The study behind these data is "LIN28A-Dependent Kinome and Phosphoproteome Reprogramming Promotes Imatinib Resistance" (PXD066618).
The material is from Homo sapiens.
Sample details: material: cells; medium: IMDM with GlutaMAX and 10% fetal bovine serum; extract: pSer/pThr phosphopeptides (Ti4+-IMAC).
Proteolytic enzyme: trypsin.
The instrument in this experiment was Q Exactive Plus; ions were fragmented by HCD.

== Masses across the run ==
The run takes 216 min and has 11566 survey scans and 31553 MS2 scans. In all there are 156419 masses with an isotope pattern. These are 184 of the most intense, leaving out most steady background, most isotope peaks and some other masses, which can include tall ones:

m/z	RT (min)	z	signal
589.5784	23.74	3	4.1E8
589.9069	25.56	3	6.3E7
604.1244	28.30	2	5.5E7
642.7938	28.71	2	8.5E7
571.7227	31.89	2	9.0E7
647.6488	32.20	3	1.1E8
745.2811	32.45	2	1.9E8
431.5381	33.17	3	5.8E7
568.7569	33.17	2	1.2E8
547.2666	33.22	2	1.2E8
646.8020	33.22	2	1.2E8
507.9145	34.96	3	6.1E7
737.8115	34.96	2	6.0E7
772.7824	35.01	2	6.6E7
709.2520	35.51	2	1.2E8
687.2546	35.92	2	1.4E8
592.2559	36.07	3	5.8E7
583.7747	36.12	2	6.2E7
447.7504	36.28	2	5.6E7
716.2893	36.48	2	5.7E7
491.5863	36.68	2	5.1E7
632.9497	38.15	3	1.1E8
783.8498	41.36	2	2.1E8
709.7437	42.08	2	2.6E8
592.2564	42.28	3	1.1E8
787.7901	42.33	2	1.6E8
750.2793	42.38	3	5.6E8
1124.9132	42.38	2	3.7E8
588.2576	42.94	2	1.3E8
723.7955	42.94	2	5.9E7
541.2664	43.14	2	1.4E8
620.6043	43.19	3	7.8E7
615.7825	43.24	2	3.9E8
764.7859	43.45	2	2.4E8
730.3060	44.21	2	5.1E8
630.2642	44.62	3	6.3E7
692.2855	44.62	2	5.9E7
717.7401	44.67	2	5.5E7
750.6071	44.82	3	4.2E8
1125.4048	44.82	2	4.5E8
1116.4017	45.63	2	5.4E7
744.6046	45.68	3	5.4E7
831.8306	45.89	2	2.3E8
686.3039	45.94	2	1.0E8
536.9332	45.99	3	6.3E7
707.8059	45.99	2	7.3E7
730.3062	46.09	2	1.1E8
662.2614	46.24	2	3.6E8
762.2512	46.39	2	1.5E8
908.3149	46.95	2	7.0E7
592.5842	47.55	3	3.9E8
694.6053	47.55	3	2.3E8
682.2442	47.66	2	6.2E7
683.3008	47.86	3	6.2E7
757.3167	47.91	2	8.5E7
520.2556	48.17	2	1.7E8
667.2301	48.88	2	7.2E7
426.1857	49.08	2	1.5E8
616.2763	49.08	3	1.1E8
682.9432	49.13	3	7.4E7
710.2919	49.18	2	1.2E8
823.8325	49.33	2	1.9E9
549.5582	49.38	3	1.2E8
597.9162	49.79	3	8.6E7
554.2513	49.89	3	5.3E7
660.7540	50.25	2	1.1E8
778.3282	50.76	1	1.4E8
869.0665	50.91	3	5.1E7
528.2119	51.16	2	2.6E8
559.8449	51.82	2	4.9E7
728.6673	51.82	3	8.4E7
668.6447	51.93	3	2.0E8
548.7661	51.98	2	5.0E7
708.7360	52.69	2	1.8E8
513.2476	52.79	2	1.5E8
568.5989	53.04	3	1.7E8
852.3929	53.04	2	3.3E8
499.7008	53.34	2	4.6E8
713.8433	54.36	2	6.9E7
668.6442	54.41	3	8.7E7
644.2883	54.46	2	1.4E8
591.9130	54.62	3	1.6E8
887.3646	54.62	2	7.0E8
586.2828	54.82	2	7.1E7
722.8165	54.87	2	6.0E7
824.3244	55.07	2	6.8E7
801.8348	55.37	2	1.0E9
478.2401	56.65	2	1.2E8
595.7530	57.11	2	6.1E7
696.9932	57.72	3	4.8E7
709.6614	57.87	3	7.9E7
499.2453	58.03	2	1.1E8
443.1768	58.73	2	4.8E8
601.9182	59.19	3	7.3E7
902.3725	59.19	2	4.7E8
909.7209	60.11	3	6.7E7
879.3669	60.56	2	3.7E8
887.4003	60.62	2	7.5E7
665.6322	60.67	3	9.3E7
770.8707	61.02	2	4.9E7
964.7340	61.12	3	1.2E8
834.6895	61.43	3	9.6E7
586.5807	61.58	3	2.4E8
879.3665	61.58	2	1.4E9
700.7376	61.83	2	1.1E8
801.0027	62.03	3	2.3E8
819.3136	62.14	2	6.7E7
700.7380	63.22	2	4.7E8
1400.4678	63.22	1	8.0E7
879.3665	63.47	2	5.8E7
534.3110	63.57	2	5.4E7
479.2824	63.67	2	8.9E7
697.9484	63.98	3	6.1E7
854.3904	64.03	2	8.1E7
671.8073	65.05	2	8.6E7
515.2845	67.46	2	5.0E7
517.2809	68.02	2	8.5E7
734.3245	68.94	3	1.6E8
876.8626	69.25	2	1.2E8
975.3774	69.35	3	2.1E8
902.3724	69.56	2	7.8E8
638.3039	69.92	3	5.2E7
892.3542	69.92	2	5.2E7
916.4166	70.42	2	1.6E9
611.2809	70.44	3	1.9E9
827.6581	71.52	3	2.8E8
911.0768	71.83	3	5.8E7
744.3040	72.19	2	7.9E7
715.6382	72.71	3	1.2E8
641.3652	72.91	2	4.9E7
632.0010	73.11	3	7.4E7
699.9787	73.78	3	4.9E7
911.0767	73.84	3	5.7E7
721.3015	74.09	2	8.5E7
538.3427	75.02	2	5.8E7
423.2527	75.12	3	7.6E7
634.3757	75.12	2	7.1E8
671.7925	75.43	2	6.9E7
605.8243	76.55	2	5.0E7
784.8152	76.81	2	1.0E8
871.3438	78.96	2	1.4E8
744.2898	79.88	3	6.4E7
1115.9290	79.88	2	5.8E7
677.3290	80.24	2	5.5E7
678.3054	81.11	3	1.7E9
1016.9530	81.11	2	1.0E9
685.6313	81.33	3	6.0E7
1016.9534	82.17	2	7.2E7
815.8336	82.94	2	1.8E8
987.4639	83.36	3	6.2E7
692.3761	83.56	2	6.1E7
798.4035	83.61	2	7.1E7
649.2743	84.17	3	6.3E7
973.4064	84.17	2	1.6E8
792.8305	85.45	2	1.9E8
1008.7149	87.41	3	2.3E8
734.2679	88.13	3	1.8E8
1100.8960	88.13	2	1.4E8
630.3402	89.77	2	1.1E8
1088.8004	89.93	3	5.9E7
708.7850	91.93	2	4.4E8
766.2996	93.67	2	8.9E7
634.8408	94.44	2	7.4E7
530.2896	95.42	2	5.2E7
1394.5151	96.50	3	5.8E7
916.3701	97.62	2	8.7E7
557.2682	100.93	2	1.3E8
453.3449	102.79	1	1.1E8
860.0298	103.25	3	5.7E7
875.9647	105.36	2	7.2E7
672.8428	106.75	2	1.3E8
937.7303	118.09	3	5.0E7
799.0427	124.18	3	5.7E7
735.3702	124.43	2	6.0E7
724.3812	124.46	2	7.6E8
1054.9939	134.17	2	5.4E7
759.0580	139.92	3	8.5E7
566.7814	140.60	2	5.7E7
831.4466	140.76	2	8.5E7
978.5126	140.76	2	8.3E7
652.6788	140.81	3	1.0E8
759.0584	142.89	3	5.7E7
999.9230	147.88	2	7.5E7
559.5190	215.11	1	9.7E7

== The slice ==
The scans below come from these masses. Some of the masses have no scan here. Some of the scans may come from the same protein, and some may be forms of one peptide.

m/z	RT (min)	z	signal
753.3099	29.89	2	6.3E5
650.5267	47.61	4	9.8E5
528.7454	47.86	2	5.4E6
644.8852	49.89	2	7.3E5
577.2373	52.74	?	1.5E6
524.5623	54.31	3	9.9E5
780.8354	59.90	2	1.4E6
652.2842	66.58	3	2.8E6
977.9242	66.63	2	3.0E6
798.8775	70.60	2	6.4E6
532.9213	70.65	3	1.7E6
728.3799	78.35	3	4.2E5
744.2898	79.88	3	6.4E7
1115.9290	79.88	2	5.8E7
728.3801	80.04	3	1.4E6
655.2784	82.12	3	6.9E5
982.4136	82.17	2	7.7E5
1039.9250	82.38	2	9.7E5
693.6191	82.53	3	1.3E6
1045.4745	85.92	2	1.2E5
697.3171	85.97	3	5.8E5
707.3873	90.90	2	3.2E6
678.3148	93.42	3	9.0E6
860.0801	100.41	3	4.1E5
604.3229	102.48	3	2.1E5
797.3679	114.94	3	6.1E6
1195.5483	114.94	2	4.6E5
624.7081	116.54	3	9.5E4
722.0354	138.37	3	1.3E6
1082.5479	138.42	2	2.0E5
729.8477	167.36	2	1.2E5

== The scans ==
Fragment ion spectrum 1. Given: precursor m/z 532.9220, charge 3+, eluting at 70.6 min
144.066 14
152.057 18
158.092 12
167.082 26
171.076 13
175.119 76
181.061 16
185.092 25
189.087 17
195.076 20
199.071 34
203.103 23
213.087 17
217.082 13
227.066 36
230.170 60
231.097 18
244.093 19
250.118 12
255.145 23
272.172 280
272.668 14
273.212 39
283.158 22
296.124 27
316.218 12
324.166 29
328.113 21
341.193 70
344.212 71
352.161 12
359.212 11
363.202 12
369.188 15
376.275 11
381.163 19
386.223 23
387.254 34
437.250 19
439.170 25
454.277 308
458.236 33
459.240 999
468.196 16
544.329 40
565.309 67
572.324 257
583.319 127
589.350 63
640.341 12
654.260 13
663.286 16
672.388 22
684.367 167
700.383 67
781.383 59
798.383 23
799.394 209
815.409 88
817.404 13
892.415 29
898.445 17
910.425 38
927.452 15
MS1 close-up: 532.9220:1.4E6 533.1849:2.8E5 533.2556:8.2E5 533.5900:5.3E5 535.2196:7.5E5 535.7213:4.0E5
Annotated peaks: y1-NH3 158.092 | y1 175.119 | internal DT-CO 189.087 | internal DT-H2O 199.071 | internal TE-CO 203.103 | internal TE-H2O 213.087 | internal DT 217.082 | whole tag 230.170 | internal TE 231.097 | internal QD 244.093 | y2-NH3 255.145 | y2 272.172 | a1 316.218 | y3-H3PO4 341.193 | b1 344.212 | y3 439.170 | y4-H3PO4 454.277 | b2 459.240 | a3 544.329 | b3 572.324 | y5-H3PO4 583.319 | y5-H2O 663.286 | a4 672.388 | y6-H3PO4 684.367 | b4 700.383 | b5-NH3 798.383 | y7-H3PO4 799.394 | b5 815.409 | b6-H2O 898.445 | y8-H3PO4 927.452
Best hit: [+229.1629]-NDLQDTEIS[+79.9663]PR 0.99

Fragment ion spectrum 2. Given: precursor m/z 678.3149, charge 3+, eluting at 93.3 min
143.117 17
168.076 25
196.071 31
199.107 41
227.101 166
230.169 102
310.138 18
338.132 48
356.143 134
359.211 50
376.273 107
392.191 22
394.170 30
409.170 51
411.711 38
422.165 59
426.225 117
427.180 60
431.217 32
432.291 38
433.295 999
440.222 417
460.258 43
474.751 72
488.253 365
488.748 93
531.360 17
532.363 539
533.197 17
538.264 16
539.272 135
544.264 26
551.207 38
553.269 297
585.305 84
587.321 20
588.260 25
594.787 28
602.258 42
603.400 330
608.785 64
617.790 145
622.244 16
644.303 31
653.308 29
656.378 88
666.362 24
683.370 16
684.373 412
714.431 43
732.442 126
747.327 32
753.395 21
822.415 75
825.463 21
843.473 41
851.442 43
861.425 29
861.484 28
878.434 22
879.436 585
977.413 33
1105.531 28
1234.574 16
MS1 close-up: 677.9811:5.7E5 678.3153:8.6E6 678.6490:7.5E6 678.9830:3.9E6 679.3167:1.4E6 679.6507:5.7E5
Annotated peaks: internal EP-CO 199.107 | internal EP 227.101 | whole tag 230.169 | internal PEE-H2O 338.132 | internal PEE 356.143 | b1 359.211 | y1 376.273 | internal PEEA 427.180 | y2 433.295 | a2 460.258 | b2 488.253 | y3 532.363 | b3 585.305 | y4 603.400 | a4 656.378 | b4-H2O 666.362 | b4 684.373 | y5-H2O 714.431 | y5 732.442 | b5-H3PO4 753.395 | y6-H2O 843.473 | y6 861.484 | b7-H3PO4 977.413
Best hit: [+229.1629]-EEPVS[+79.9663]S[+79.9663]GPEEAVGK[+229.1629] 0.99

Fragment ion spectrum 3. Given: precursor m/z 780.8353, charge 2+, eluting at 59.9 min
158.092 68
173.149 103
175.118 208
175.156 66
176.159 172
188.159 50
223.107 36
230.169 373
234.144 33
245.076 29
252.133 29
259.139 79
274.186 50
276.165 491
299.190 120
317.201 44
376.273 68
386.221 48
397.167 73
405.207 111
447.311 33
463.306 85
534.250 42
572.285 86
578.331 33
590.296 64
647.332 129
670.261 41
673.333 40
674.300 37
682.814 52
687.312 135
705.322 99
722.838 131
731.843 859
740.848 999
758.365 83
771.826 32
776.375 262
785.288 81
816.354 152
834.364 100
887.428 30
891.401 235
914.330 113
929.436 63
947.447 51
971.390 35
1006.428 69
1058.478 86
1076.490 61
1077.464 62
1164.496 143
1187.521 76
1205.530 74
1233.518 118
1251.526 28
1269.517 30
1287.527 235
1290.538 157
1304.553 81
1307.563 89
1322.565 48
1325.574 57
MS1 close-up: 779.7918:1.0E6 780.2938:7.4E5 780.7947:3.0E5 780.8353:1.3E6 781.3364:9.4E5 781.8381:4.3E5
Annotated peaks: y1-NH3 158.092 | y1 175.118 | whole tag 230.169 | internal DE 245.076 | y2-NH3 259.139 | y2 276.165 | b2-H3PO4 386.221 | b1 397.167 | y3 405.207 | y4 534.250 | b4-H3PO4 572.285 | y5 647.332 | b4 670.261 | b5-H3PO4 687.312 | precursor-H3PO4²⁺ 731.843 | y6-H2O 758.365 | precursor-H2O²⁺ 771.826 | y6 776.375 | b5 785.288 | b6-H3PO4 816.354 | y7 891.401 | b6 914.330 | b7-H3PO4 929.436 | y8 1006.428 | b8-H3PO4 1058.478 | y9 1077.464 | y10 1164.496 | b9-H3PO4 1187.521
Best hit: [+229.1629]-S[+79.9663]SADDEIEETR 0.98

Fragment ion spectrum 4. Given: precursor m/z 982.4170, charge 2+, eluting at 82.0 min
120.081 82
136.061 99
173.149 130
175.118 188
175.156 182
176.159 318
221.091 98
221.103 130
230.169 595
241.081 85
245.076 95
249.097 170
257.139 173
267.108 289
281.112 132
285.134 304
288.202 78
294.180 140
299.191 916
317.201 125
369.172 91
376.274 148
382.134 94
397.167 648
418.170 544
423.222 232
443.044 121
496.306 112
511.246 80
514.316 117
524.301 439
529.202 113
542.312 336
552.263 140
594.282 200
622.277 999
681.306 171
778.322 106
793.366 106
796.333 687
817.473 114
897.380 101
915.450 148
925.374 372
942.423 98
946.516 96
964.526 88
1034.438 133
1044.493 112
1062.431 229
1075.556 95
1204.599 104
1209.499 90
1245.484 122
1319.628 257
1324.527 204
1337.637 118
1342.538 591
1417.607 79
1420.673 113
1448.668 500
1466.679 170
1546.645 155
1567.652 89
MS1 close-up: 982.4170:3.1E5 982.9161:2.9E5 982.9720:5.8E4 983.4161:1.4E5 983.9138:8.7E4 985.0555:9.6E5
Annotated peaks: immonium F 120.081 | whole tag 230.169 | internal ED 245.076 | internal EH-H2O 249.097 | internal HF-CO 257.139 | internal EH 267.108 | y2 281.112 | internal HF 285.134 | internal PPV 294.180 | a1 369.172 | internal DEH 382.134 | b1 397.167 | y3 418.170 | internal PPVE 423.222 | b3-H3PO4 524.301 | y4-H2O 529.202 | internal PPVEE 552.263 | a3 594.282 | b3 622.277 | internal PPVEEE 681.306 | b12-H3PO4²⁺ 793.366 | b6-H3PO4 817.473 | b6 915.450 | b7-H3PO4 946.516 | b7 1044.493 | b8-H3PO4 1075.556 | b9-H3PO4 1204.599 | y10 1245.484 | b10-H3PO4 1319.628 | y11-H2O 1324.527 | y11 1342.538 | b10 1417.607 | b11-H3PO4 1448.668 | b11 1546.645 | y13 1567.652
Best hit: [+229.1629]-S[+79.9663]PQPPVEEEDEHFD 0.90

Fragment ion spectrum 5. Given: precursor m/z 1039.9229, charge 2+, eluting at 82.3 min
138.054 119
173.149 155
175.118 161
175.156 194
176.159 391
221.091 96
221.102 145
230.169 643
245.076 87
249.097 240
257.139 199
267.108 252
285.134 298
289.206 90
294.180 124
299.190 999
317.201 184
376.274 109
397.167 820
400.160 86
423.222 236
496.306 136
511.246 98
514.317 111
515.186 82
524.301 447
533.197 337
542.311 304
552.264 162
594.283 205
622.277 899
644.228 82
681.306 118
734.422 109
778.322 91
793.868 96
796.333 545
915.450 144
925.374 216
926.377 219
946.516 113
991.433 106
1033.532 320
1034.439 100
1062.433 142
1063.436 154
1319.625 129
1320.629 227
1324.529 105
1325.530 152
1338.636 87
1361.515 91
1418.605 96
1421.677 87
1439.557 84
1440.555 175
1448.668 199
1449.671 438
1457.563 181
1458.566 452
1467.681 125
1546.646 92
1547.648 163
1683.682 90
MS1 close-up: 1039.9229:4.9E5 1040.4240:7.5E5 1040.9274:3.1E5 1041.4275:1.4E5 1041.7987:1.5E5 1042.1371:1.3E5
Compared with scan 4, the neutral mass is about 115.01 Da heavier. Recurring here: scan 4's b1, b3, b6 and b11. Moved by the same mass: scan 4's y11 to 1457.563 (y12 here).
Annotated peaks: whole tag 230.169 | internal PPV 294.180 | b1 397.167 | internal HFD 400.160 | internal PPVE 423.222 | y4-H2O 515.186 | b3-H3PO4 524.301 | y4 533.197 | internal PPVEE 552.264 | a3 594.283 | b3 622.277 | y5-H2O 644.228 | internal PPVEEE 681.306 | b6 915.450 | b7-H3PO4 946.516 | b10-H3PO4 1319.625 | y12-H2O 1439.557 | b11-H3PO4 1448.668 | y12 1457.563 | b11 1546.646 | b11 13C 1547.648
Best hit: [+229.1629]-S[+79.9663]PQPPVEEEDEHFDD 0.99

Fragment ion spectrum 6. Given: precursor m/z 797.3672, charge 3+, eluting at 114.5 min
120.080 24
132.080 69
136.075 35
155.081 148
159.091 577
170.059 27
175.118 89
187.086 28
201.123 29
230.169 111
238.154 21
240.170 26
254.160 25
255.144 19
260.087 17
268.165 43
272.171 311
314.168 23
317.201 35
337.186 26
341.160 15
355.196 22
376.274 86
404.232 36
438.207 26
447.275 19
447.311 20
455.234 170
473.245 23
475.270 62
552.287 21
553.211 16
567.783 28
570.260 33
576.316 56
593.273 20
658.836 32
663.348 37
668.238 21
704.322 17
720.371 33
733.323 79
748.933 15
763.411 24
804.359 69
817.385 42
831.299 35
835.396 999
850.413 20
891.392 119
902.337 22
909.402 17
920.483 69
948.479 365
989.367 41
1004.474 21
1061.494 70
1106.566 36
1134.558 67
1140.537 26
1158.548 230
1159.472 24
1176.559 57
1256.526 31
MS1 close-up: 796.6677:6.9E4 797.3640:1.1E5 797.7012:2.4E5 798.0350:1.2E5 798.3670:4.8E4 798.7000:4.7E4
Annotated peaks: immonium Y 136.075 | internal PG 155.081 | immonium W 159.091 | y1 175.118 | internal LS 201.123 | whole tag 230.169 | y2-H2O 254.160 | y2-NH3 255.144 | internal SGD 260.087 | internal PGL 268.165 | y2 272.171 | b1 317.201 | internal WPG 341.160 | internal PGLS 355.196 | b2 404.232 | a3 447.275 | y4-H3PO4 455.234 | b3 475.270 | y4 553.211 | y5-H3PO4 570.260 | b4 576.316 | b5 663.348 | y5 668.238 | b6 720.371 | y6-H3PO4 733.323 | y7-H3PO4 804.359 | b7-H2O 817.385 | y6 831.299 | b7 835.396 | y8-H3PO4 891.392 | y7 902.337 | a8 920.483 | b8 948.479 | y8 989.367 | y9-H3PO4 1004.474 | y10-H3PO4 1061.494 | a9 1106.566 | b9 1134.558 | y11-H3PO4 1158.548 | y10 1159.472 | y11 1256.526
Best hit: [+229.1629]-SSATSGDIWPGLSAYDNS[+79.9663]PR 0.99

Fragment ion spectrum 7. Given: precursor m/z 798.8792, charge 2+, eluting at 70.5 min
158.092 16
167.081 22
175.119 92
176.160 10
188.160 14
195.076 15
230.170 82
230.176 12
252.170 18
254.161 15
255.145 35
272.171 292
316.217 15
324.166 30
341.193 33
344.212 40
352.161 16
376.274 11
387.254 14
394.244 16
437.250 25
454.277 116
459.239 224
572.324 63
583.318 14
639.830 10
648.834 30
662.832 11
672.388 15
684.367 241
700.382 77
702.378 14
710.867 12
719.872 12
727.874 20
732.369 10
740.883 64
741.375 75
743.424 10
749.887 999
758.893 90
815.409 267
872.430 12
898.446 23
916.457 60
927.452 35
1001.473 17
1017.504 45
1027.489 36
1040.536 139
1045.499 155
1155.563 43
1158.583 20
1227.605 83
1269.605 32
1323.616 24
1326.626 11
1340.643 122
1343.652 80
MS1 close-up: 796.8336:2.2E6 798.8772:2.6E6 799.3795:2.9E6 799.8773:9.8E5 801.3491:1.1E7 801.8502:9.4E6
The same neutral mass as scan 1, in a different charge state and at about the same time. The peaks in common include scan 1's b1, b2, b3, b4, b5, y1 and y2.
Annotated peaks: y1-NH3 158.092 | y1 175.119 | whole tag 230.170 | y2-H2O 254.161 | y2-NH3 255.145 | y2 272.171 | a1 316.217 | y3-H3PO4 341.193 | b1 344.212 | y4-H3PO4 454.277 | b2 459.239 | b3 572.324 | y5-H3PO4 583.318 | a4 672.388 | y6-H3PO4 684.367 | b4 700.382 | precursor-H3PO4²⁺ 749.887 | b5 815.409 | b6-H2O 898.446 | b6 916.457 | y8-H3PO4 927.452 | a7 1017.504 | b7-H2O 1027.489 | y9-H3PO4 1040.536 | b7 1045.499 | y10-H3PO4 1155.563 | b8 1158.583 | b9-H3PO4 1227.605
Best hit: [+229.1629]-NDLQDTEIS[+79.9663]PR 0.99

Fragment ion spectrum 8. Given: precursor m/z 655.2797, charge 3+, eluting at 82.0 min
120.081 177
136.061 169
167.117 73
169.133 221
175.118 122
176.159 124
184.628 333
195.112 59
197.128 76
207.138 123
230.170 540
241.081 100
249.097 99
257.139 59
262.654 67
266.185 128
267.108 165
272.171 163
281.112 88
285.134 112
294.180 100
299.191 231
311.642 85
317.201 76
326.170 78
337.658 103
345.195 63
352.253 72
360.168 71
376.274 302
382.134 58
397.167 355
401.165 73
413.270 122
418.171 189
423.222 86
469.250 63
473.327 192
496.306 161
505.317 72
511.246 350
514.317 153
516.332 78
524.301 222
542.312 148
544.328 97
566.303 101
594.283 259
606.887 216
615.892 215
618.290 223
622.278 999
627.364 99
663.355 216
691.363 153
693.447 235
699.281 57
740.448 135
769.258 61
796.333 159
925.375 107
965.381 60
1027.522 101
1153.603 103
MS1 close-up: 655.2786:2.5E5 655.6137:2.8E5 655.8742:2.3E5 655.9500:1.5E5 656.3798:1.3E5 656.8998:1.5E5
Annotated peaks: immonium F 120.081 | whole tag 230.170 | y2 281.112 | internal PPV 294.180 | internal PVE 326.170 | internal DEH 382.134 | b1 397.167 | y3 418.171 | internal PPVE 423.222 | b3-H3PO4 524.301 | a3 594.283 | b3 622.278 | internal PVEEED 699.281
Best hit: [+229.1629]-S[+79.9663]PQPPVEEEDEHFD 0.25 / none of these 0.75

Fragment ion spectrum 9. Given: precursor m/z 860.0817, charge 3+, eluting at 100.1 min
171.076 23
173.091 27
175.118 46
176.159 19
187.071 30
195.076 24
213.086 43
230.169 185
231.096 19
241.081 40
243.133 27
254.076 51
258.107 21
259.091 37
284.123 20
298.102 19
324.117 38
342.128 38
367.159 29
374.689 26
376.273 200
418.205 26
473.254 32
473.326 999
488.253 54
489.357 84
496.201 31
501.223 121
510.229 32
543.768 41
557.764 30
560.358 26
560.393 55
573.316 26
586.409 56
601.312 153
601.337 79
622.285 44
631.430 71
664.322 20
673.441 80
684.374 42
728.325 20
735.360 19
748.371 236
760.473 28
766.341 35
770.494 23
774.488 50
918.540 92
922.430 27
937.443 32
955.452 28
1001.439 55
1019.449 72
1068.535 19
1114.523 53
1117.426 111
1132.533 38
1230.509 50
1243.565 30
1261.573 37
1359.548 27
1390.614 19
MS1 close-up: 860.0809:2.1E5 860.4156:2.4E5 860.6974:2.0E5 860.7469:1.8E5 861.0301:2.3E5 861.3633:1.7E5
Annotated peaks: internal TA 173.091 | internal ET-H2O 213.086 | whole tag 230.169 | internal ET 231.096 | internal EE-H2O 241.081 | internal EL 243.133 | internal EE 259.091 | y1 376.273 | y2 473.326 | b2 488.253 | y3 586.409 | b3 601.337 | y4 673.441 | b4-CH4SO 684.374 | b4 748.371 | y5 774.488 | y7 918.540 | b7-H3PO4 1019.449 | b7 1117.426 | b8-H3PO4 1132.533 | b8 1230.509 | b9-H3PO4 1261.573 | b9 1359.548 | b10-H3PO4 1390.614
Best hit: [+229.1629]-EELM[+15.9949]SS[+79.9663]DLEETAGSTSIPK[+229.1629] 0.80 / [+229.1629]-EELM[+15.9949]S[+79.9663]SDLEETAGSTSIPK[+229.1629] 0.20

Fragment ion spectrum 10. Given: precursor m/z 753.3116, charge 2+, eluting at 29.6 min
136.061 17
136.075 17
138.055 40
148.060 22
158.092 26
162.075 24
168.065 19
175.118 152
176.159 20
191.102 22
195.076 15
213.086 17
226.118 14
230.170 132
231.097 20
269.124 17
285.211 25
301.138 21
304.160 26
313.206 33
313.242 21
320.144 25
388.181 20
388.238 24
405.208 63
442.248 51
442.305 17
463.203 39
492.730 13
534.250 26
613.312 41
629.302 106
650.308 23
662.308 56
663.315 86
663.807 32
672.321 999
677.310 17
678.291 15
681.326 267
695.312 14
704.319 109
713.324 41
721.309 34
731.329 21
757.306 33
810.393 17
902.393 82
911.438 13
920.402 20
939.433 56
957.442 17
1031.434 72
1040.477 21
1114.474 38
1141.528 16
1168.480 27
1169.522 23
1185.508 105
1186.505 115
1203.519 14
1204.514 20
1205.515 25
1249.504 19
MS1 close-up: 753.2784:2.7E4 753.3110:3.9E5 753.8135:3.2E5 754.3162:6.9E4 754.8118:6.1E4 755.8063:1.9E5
Annotated peaks: y1-NH3 158.092 | y1 175.118 | whole tag 230.170 | y2 304.160 | y3-NH3 388.181 | y3 405.208 | b2-CH4SO 442.248 | y4 534.250 | b4-CH4SO 613.312 | y5 662.308 | b4 677.310 | precursor-H3PO4²⁺ 704.319 | precursor-CH4SO²⁺ 721.309 | y6-H3PO4 731.329 | y8-H3PO4 902.393 | y9-H3PO4 1031.434
Best hit: [+229.1629]-M[+15.9949]EGNS[+79.9663]QETER 0.99

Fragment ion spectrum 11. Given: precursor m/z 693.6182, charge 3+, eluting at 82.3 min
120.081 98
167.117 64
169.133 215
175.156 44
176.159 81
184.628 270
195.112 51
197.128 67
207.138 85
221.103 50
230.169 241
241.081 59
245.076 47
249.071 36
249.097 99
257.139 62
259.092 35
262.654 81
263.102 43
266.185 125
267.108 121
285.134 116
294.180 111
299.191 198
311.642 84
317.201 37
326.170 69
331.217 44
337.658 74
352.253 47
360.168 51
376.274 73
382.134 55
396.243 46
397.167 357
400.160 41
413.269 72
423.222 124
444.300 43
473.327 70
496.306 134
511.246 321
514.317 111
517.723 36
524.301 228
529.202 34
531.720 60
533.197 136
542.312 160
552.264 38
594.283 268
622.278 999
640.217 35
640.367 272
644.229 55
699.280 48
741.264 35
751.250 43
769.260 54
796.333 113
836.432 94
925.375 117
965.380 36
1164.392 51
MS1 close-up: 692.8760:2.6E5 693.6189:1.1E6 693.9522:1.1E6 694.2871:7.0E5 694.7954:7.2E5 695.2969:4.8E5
Same neutral mass as scan 5, at another charge and at about the same time. The peaks in common include scan 5's b1, b3 and y4.
Annotated peaks: immonium F 120.081 | whole tag 230.169 | y2 249.071 | internal PPV 294.180 | internal PVE 326.170 | internal DEH 382.134 | b2-H3PO4 396.243 | b1 397.167 | internal HFD 400.160 | internal PPVE 423.222 | b3-H3PO4 524.301 | internal DEHF 529.202 | y4 533.197 | internal PPVEE 552.264 | a3 594.283 | b3 622.278 | y5-H2O 644.229 | internal PVEEED 699.280 | y9 1164.392
Best hit: [+229.1629]-S[+79.9663]PQPPVEEEDEHFDD 0.85 / none of these 0.15

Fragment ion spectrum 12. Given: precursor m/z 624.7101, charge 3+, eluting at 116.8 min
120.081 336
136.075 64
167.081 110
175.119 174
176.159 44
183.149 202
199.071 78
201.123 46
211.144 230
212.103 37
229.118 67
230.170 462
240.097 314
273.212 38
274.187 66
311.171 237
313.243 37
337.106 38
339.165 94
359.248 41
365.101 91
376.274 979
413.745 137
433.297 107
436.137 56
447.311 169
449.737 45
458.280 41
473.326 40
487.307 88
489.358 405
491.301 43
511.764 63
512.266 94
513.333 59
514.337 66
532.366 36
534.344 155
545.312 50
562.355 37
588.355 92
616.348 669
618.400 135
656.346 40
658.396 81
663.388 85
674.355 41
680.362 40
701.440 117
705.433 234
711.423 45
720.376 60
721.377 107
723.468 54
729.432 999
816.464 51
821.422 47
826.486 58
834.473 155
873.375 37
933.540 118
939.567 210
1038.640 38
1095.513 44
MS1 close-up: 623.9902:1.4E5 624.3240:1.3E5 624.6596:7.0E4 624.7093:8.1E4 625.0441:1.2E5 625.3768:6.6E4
Annotated peaks: internal IP-CO 183.149 | internal VE-CO 201.123 | internal IP 211.144 | internal VE 229.118 | whole tag 230.170 | y1-NH3 359.248 | y1 376.274 | b3 487.307 | y2 489.358 | a4 588.355 | b4 616.348 | y3 618.400 | a5 701.440 | y4 705.433 | b5-H2O 711.423 | b5 729.432 | y5-H2O 816.464 | b6 826.486 | y5 834.473 | y6 933.540 | b7 939.567 | b8 1038.640
Best hit: [+229.1629]-SLGEIPIVESEIK[+229.1629] 0.99

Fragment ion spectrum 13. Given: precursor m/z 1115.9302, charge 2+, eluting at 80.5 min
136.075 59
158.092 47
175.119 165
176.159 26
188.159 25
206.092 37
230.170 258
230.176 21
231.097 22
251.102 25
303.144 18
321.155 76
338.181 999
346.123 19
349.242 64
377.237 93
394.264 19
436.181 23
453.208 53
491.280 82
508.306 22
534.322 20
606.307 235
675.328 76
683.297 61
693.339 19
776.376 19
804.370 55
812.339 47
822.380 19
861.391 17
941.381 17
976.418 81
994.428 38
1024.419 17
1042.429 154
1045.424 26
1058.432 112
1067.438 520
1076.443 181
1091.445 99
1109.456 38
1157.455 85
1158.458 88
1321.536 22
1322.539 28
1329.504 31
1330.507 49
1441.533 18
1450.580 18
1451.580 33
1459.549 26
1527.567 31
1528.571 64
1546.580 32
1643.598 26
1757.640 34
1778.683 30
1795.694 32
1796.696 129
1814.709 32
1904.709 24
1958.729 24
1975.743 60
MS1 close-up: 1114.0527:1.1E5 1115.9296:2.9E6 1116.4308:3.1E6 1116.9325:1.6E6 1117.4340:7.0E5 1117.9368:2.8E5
Annotated peaks: immonium Y 136.075 | y1-NH3 158.092 | y1 175.119 | whole tag 230.170 | internal TE 231.097 | y2-NH3 321.155 | y2 338.181 | internal DTE 346.123 | a1 349.242 | b1 377.237 | y3-NH3 436.181 | y3 453.208 | b2 491.280 | b3 606.307 | b4-H3PO4 675.328 | y5 683.297 | b5-H3PO4 804.370 | y6 812.339 | b6-H3PO4 861.391 | y7 941.381 | b7-H3PO4 976.418 | y8-H2O 1024.419 | y8 1042.429 | b8-H3PO4 1091.445 | y9 1157.455 | y9 13C 1158.458 | b10-H3PO4 1321.536 | b10-H3PO4 13C 1322.539 | y11 1329.504 | y11 13C 1330.507 | b11-H3PO4 1450.580 | y13-H3PO4 1527.567 | b14-H3PO4 1795.694
Best hit: [+229.1629]-FNDS[+79.9663]EGDDTEETEDYR 0.99

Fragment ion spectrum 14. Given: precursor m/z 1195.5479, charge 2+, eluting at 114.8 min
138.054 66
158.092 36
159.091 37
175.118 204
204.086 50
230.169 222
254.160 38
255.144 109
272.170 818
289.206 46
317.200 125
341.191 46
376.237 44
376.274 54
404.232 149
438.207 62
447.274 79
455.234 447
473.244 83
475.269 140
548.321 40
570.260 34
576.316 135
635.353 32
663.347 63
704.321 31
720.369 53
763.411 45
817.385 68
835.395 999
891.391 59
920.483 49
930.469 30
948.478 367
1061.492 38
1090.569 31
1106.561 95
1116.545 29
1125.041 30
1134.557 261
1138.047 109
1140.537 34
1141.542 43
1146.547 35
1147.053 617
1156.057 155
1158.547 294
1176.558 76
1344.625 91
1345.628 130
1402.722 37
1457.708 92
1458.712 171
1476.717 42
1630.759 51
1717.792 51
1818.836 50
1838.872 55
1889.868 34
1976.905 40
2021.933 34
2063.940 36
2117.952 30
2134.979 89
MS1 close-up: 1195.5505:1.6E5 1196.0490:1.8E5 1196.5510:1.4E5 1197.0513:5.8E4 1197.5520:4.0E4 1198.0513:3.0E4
Same neutral mass as scan 6, in a different charge state and at about the same time. Recurring here: scan 6's b4, b5, b6, b7, b8, b9, y1 and y2.
Annotated peaks: y1-NH3 158.092 | immonium W 159.091 | y1 175.118 | whole tag 230.169 | y2-H2O 254.160 | y2-NH3 255.144 | y2 272.170 | a1 289.206 | b1 317.200 | y3-H3PO4 341.191 | a2 376.237 | b2 404.232 | a3 447.274 | y4-H3PO4 455.234 | b3 475.269 | a4 548.321 | y5-H3PO4 570.260 | b4 576.316 | a5 635.353 | b5 663.347 | b6 720.369 | b7-H2O 817.385 | b7 835.395 | y8-H3PO4 891.391 | a8 920.483 | b8-H2O 930.469 | b8 948.478 | y10-H3PO4 1061.492 | a9 1106.561 | b9-H2O 1116.545 | b9 1134.557 | precursor-H3PO4²⁺ 1146.547 | y11-H3PO4 1158.547 | y12-H3PO4 1344.625 | y12-H3PO4 13C 1345.628 | y13-H3PO4 1457.708
Best hit: [+229.1629]-SSATSGDIWPGLSAYDNS[+79.9663]PR 0.99

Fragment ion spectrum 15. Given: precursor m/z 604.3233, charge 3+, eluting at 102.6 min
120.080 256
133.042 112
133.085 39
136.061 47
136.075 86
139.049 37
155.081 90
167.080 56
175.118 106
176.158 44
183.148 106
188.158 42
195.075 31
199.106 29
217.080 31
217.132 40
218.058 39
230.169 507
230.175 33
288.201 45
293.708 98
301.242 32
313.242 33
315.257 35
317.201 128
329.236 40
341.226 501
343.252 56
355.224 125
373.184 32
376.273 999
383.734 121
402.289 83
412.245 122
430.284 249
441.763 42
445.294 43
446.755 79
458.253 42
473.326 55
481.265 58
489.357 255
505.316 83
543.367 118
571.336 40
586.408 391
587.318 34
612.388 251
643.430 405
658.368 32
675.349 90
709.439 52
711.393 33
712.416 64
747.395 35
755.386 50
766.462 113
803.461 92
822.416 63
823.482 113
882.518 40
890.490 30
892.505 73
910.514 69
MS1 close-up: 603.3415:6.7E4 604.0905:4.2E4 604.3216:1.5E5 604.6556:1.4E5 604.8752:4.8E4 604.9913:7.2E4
Annotated peaks: immonium C(cam) 133.042 | internal PG 155.081 | internal C[+57.0215]G 218.058 | whole tag 230.169 | y3²⁺ 293.708 | b1 317.201 | y1 376.273 | a2 402.289 | b2 430.284 | y2 489.357 | b3 543.367 | y3 586.408 | b4-H3PO4 612.388 | y4 643.430 | b5-H3PO4 709.439 | b6-H3PO4 766.462 | y5 803.461 | b7-H3PO4 823.482 | y6 890.490 | b8-H3PO4 910.514
Best hit: [+229.1629]-SILS[+79.9663]PGGSC[+57.0215]GPIK[+229.1629] 0.99

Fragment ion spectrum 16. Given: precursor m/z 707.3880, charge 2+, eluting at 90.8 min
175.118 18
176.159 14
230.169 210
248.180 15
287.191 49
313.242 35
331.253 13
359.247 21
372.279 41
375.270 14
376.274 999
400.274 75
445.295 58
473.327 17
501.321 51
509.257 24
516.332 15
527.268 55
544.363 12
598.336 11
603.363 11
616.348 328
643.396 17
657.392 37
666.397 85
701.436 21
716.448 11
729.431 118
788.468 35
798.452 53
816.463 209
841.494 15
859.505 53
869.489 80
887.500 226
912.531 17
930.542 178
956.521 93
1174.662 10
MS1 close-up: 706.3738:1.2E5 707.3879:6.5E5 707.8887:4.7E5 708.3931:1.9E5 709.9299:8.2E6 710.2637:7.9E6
Annotated peaks: whole tag 230.169 | b1 287.191 | y1-NH3 359.247 | a2 372.279 | y1 376.274 | b2 400.274 | a3 473.327 | b3 501.321 | y2-H2O 509.257 | y2 527.268 | b4-H2O 598.336 | b4 616.348 | a5 701.436 | b5 729.431 | a6 788.468 | b6-H2O 798.452 | b6 816.463 | a7 859.505 | b7-H2O 869.489 | b7 887.500
Best hit: [+229.1629]-GLTDLSAC[+47.9847]K[+229.1629] 0.90

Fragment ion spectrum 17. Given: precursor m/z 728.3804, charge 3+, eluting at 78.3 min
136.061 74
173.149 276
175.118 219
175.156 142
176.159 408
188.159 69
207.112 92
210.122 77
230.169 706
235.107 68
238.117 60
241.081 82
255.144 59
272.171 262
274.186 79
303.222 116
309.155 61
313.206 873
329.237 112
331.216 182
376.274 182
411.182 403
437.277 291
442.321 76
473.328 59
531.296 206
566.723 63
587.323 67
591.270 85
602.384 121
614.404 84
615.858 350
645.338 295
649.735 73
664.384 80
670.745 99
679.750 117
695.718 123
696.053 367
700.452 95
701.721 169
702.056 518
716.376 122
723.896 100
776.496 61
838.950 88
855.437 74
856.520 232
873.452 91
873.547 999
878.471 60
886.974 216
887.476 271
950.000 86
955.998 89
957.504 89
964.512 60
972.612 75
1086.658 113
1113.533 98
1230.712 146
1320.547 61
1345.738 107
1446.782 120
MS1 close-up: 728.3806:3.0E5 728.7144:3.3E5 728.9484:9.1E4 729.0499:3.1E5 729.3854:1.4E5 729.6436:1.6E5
Annotated peaks: y1 175.118 | whole tag 230.169 | y2-NH3 255.144 | y2 272.171 | b1 411.182 | y5²⁺ 437.277 | b3-H2O 591.270 | internal PFK[+229.1629] 602.384 | y9²⁺ 615.858 | precursor-H3PO4³⁺ 695.718 | y11²⁺ 723.896 | y4 776.496 | b6-H3PO4 855.437 | y5-NH3 856.520 | y5 873.547 | y14²⁺ 886.974 | y14²⁺ 13C 887.476 | y6 972.612 | y7 1086.658 | b9-H3PO4 1113.533 | y9 1230.712 | y10 1345.738 | y11 1446.782
Best hit: [+229.1629]-T[+79.9663]PTQTN[+0.9840]GSNVPFK[+229.1629]PR 0.90

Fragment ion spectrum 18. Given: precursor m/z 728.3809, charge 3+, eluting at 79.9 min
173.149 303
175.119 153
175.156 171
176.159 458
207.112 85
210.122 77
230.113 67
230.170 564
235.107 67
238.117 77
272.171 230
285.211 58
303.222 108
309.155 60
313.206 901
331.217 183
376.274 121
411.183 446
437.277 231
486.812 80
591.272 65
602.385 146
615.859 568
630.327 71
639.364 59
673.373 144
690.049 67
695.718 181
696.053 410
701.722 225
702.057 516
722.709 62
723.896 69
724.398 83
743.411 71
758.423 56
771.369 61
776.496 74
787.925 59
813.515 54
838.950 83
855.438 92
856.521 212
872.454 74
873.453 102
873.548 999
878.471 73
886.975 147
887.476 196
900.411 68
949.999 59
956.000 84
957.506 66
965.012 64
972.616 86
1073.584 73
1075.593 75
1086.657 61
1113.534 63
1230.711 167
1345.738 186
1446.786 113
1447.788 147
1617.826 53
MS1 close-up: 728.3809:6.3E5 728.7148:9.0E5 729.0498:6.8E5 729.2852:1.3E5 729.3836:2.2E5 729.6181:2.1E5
Same precursor as scan 17, but 2 min later. Shared peaks include scan 17's y6, y7, y9, y9²⁺, y10, y11, y11²⁺ and y14²⁺.
Annotated peaks: y1 175.119 | internal TQ 230.113 | whole tag 230.170 | y2 272.171 | b1 411.183 | y5²⁺ 437.277 | y6²⁺ 486.812 | b3-H2O 591.272 | internal PFK[+229.1629] 602.385 | y9²⁺ 615.859 | b4-H3PO4 639.364 | y10²⁺ 673.373 | precursor-H3PO4³⁺ 695.718 | precursor-H3PO4³⁺ 13C 696.053 | precursor-NH3³⁺ 722.709 | y11²⁺ 723.896 | y11²⁺ 13C 724.398 | y4 776.496 | y12²⁺ 787.925 | b6-H3PO4 855.438 | y5-NH3 856.521 | y5 873.548 | y14²⁺ 886.975 | y14²⁺ 13C 887.476 | y6 972.616 | y7 1086.657 | b9-H3PO4 1113.534 | y9 1230.711 | y10 1345.738 | y11 1446.786 | y11 13C 1447.788
Best hit: [+229.1629]-T[+79.9663]PTQTN[+0.9840]GSNVPFK[+229.1629]PR 0.90

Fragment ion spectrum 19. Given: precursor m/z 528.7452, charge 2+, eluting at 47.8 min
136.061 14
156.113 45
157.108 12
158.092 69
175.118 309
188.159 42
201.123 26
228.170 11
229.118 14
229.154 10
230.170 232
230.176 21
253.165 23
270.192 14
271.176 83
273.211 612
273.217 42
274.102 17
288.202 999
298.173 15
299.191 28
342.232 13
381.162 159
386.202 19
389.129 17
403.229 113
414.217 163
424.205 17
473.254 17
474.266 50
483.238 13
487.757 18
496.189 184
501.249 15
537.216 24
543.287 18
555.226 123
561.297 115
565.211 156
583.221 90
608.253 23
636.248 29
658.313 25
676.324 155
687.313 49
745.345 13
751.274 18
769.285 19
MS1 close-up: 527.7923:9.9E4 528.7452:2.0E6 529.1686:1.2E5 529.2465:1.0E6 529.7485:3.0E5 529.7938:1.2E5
Annotated peaks: y1-H2O 157.108 | y1-NH3 158.092 | y1 175.118 | internal DL-CO 201.123 | internal DL 229.118 | whole tag 230.170 | y2-H2O 270.192 | y2-NH3 271.176 | internal DSA 274.102 | y2 288.202 | b1 381.162 | y3-NH3 386.202 | internal DSAD 389.129 | y3 403.229 | y4 474.266 | b2 496.189 | y5-H2O 543.287 | a3 555.226 | y5 561.297 | b3-H2O 565.211 | b3 583.221 | b4-H2O 636.248 | y6-H2O 658.313 | y6 676.324 | b5-H2O 751.274 | b5 769.285
Best hit: [+229.1629]-C[+47.9847]DSADLR 0.90

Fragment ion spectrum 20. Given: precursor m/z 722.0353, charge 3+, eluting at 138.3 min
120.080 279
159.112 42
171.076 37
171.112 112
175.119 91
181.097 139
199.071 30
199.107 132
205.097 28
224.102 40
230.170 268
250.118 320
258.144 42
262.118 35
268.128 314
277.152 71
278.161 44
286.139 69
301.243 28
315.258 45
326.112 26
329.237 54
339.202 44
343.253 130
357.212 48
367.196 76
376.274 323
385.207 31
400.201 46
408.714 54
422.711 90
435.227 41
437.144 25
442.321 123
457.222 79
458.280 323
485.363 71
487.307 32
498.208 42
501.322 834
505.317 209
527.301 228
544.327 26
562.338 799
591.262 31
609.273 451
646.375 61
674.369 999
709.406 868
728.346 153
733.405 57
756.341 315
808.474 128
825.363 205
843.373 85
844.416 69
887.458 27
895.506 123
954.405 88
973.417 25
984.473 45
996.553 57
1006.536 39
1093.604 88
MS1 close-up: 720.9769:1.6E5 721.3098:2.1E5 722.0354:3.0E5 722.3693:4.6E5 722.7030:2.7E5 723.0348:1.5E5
Annotated peaks: immonium F 120.080 | internal PT-CO 171.112 | internal PT-H2O 181.097 | internal PT 199.107 | internal FG 205.097 | whole tag 230.170 | internal PTS-H2O 268.128 | internal PTS 286.139 | a1 315.258 | b1 343.253 | y1 376.274 | internal VPTS 385.207 | b2 458.280 | y2-H2O 487.307 | y2 505.317 | y3-H2O 544.327 | y3 562.338 | b3-H2O 591.262 | b3 609.273 | y4 709.406 | a4 728.346 | b4 756.341 | y5 808.474 | b5-H2O 825.363 | b5 843.373 | y6 895.506 | b6-H2O 954.405 | y7 996.553 | y8 1093.604
Best hit: [+229.1629]-IDC[+47.9847]FSEVPTSVFGEK[+229.1629] 0.90

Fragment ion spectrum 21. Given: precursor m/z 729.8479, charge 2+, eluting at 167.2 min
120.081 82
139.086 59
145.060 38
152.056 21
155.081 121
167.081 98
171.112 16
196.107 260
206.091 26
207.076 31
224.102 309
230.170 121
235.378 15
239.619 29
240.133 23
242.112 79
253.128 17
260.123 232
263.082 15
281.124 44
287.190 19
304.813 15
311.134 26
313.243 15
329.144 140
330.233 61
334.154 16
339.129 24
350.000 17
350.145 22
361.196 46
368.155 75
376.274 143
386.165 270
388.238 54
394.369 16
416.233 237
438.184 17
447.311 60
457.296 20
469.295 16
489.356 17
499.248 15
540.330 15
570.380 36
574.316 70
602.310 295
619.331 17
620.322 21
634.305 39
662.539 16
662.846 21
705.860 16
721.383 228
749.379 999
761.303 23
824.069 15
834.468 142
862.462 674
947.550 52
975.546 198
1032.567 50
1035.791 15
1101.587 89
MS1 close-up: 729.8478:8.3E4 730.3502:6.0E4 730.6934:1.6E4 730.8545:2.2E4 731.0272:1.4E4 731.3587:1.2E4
Annotated peaks: immonium F 120.081 | y2-H2O 145.060 | internal PG 155.081 | internal LG 171.112 | whole tag 230.170 | y3-H2O 242.112 | y3 260.123 | b1 287.190 | y4-H3PO4 329.144 | internal WF 334.154 | y5-H3PO4 386.165 | a2 388.238 | b2 416.233 | y6-H3PO4 499.248 | a3 574.316 | b3 602.310 | a4 721.383 | b4 749.379 | a5 834.468 | b5 862.462 | a6 947.550 | b6 975.546 | b7 1032.567 | b8-H3PO4 1101.587
Best hit: [+229.1629]-GEWFLLGS[+79.9663]PGS 0.99

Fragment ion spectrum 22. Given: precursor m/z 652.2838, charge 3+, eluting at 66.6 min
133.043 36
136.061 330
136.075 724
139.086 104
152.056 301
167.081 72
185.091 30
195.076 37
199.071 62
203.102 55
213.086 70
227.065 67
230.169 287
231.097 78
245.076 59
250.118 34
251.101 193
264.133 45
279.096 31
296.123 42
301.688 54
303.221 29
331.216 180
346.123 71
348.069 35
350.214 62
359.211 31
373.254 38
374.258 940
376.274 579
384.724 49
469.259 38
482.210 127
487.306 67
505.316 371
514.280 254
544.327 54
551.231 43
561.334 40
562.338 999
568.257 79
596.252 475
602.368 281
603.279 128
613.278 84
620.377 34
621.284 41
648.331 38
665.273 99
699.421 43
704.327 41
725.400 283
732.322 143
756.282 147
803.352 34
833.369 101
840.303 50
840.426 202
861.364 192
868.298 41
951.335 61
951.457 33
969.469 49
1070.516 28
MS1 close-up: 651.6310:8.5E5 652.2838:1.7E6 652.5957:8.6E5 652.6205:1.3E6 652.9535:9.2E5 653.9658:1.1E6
Annotated peaks: immonium C(cam) 133.043 | immonium Y 136.075 | internal ET-CO 203.102 | internal ET-H2O 213.086 | internal ED-H2O 227.065 | whole tag 230.169 | internal ET 231.097 | internal ED 245.076 | internal DY-CO 251.101 | internal DY 279.096 | a1 303.221 | b1 331.216 | internal TED 346.123 | y1 376.274 | b2 482.210 | y2-H2O 487.306 | y2 505.316 | y3-H2O 544.327 | y3 562.338 | a3 568.257 | b3 596.252 | y4 725.400 | b4 756.282 | y5 840.426 | b5-NH3 868.298 | y6-H2O 951.457 | y6 969.469 | y7 1070.516
Best hit: [+229.1629]-TC[+47.9847]NC[+57.0215]ETEDYGEK[+229.1629] 0.90

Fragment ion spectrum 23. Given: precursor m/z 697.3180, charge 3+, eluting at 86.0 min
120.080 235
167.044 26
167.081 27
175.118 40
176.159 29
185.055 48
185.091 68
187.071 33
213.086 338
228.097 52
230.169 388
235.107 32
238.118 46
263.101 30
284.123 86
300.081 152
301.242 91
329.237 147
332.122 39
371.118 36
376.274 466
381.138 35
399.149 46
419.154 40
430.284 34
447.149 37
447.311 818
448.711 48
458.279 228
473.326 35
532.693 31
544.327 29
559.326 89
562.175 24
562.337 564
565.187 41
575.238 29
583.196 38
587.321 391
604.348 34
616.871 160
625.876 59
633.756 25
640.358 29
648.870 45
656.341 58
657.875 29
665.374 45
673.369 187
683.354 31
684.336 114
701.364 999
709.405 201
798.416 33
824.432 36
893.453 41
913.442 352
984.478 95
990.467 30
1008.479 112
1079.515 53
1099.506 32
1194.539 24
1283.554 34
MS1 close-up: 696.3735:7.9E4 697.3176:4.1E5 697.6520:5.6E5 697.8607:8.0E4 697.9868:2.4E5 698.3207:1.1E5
Annotated peaks: immonium F 120.080 | internal PD-CO 185.091 | internal DA 187.071 | internal PD 213.086 | whole tag 230.169 | internal DF-CO 235.107 | internal DF 263.101 | internal PDA 284.123 | a1 301.242 | b1 329.237 | y1 376.274 | internal PDAD 399.149 | a2 430.284 | y2 447.311 | b2 458.279 | y3-H2O 544.327 | a3 559.326 | y3 562.337 | b3 587.321 | a4 673.369 | b4-H2O 683.354 | b4-NH3 684.336 | b4 701.364 | y4 709.405 | b5 798.416 | y5 824.432 | y6-H3PO4 893.453 | b6 913.442 | b7 984.478 | y7-H3PO4 1008.479 | y8-H3PO4 1079.515 | b8 1099.506 | y9-H3PO4 1194.539 | b10-H3PO4 1283.554
Best hit: [+229.1629]-VEENPDADS[+79.9663]DFDAK[+229.1629] 0.99

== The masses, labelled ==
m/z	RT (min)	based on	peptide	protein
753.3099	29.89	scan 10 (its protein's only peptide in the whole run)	[+229.1629]-M[+15.9949]EGNS[+79.9663]QETER	SNAPC1 (rests on one peptide)
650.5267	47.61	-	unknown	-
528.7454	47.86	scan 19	[+229.1629]-C[+47.9847]DSADLR	BCLAF1
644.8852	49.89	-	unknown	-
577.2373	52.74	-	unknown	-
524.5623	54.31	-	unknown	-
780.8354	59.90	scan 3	[+229.1629]-S[+79.9663]SADDEIEETR	NSRP1
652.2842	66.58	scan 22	[+229.1629]-TC[+47.9847]NC[+57.0215]ETEDYGEK[+229.1629]	HNRNPU
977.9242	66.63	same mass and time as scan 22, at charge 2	[+229.1629]-TC[+47.9847]NC[+57.0215]ETEDYGEK[+229.1629]	HNRNPU
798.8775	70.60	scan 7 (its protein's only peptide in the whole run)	[+229.1629]-NDLQDTEIS[+79.9663]PR	RAD18 (rests on one peptide)
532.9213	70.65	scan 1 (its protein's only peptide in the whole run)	[+229.1629]-NDLQDTEIS[+79.9663]PR	RAD18 (rests on one peptide)
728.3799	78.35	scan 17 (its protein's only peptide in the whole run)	[+229.1629]-T[+79.9663]PTQTN[+0.9840]GSNVPFK[+229.1629]PR	GTF2I (rests on one peptide)
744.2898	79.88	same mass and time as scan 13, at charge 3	[+229.1629]-FNDS[+79.9663]EGDDTEETEDYR	BCLAF1
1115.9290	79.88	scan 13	[+229.1629]-FNDS[+79.9663]EGDDTEETEDYR	BCLAF1
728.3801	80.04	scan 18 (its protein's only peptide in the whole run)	[+229.1629]-T[+79.9663]PTQTN[+0.9840]GSNVPFK[+229.1629]PR	GTF2I (rests on one peptide)
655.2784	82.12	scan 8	[+229.1629]-S[+79.9663]PQPPVEEEDEHFD (only a guess)	HNRNPU, if the peptide is right
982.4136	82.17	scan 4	[+229.1629]-S[+79.9663]PQPPVEEEDEHFD	HNRNPU
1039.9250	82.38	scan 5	[+229.1629]-S[+79.9663]PQPPVEEEDEHFDD	HNRNPU
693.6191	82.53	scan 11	[+229.1629]-S[+79.9663]PQPPVEEEDEHFDD	HNRNPU
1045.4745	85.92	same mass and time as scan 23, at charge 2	[+229.1629]-VEENPDADS[+79.9663]DFDAK[+229.1629]	NSRP1
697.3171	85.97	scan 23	[+229.1629]-VEENPDADS[+79.9663]DFDAK[+229.1629]	NSRP1
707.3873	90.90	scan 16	[+229.1629]-GLTDLSAC[+47.9847]K[+229.1629]	NOP56
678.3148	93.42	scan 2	[+229.1629]-EEPVS[+79.9663]S[+79.9663]GPEEAVGK[+229.1629]	NOP56
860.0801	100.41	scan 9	[+229.1629]-EELM[+15.9949]SS[+79.9663]DLEETAGSTSIPK[+229.1629] (site uncertain)	NOP56
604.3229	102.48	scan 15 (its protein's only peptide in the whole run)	[+229.1629]-SILS[+79.9663]PGGSC[+57.0215]GPIK[+229.1629]	GTF2I (rests on one peptide)
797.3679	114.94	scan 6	[+229.1629]-SSATSGDIWPGLSAYDNS[+79.9663]PR	BCLAF1
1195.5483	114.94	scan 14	[+229.1629]-SSATSGDIWPGLSAYDNS[+79.9663]PR	BCLAF1
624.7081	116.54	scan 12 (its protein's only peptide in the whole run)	[+229.1629]-SLGEIPIVESEIK[+229.1629]	COPB1 (rests on one peptide)
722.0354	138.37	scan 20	[+229.1629]-IDC[+47.9847]FSEVPTSVFGEK[+229.1629]	NOP56
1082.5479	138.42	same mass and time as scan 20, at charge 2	[+229.1629]-IDC[+47.9847]FSEVPTSVFGEK[+229.1629]	NOP56
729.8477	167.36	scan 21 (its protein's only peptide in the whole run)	[+229.1629]-GEWFLLGS[+79.9663]PGS	MMS19 (rests on one peptide)

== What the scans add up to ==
- Scans 2, 9, 16 and 20: 4 peptides of Nucleolar protein 56 (NOP56, O00567). These scans cover residues 135-143, 382-396, 515-533 and 565-578 of its 594 residues.
- Scans 3 and 23: 2 peptides of Nuclear speckle splicing regulatory protein 1 (NSRP1, Q9H0G5). These scans cover residues 240-264 of its 558 residues.
- Scans 4, 5, 11 and 22: 3 peptides of Heterogeneous nuclear ribonucleoprotein U (HNRNPU, Q00839). These scans cover residues 271-285 and 388-399 of its 825 residues. Scan 8 may belong here too.
- Scans 6, 13, 14 and 19: 3 peptides of Bcl-2-associated transcription factor 1 (BCLAF1, Q9NYF8). These scans cover residues 205-224, 394-409 and 688-694 of its 920 residues.
- Scans 15, 17 and 18: 2 peptides of General transcription factor II-I (GTF2I, P78347). These scans cover residues 207-219 and 703-717 of its 998 residues.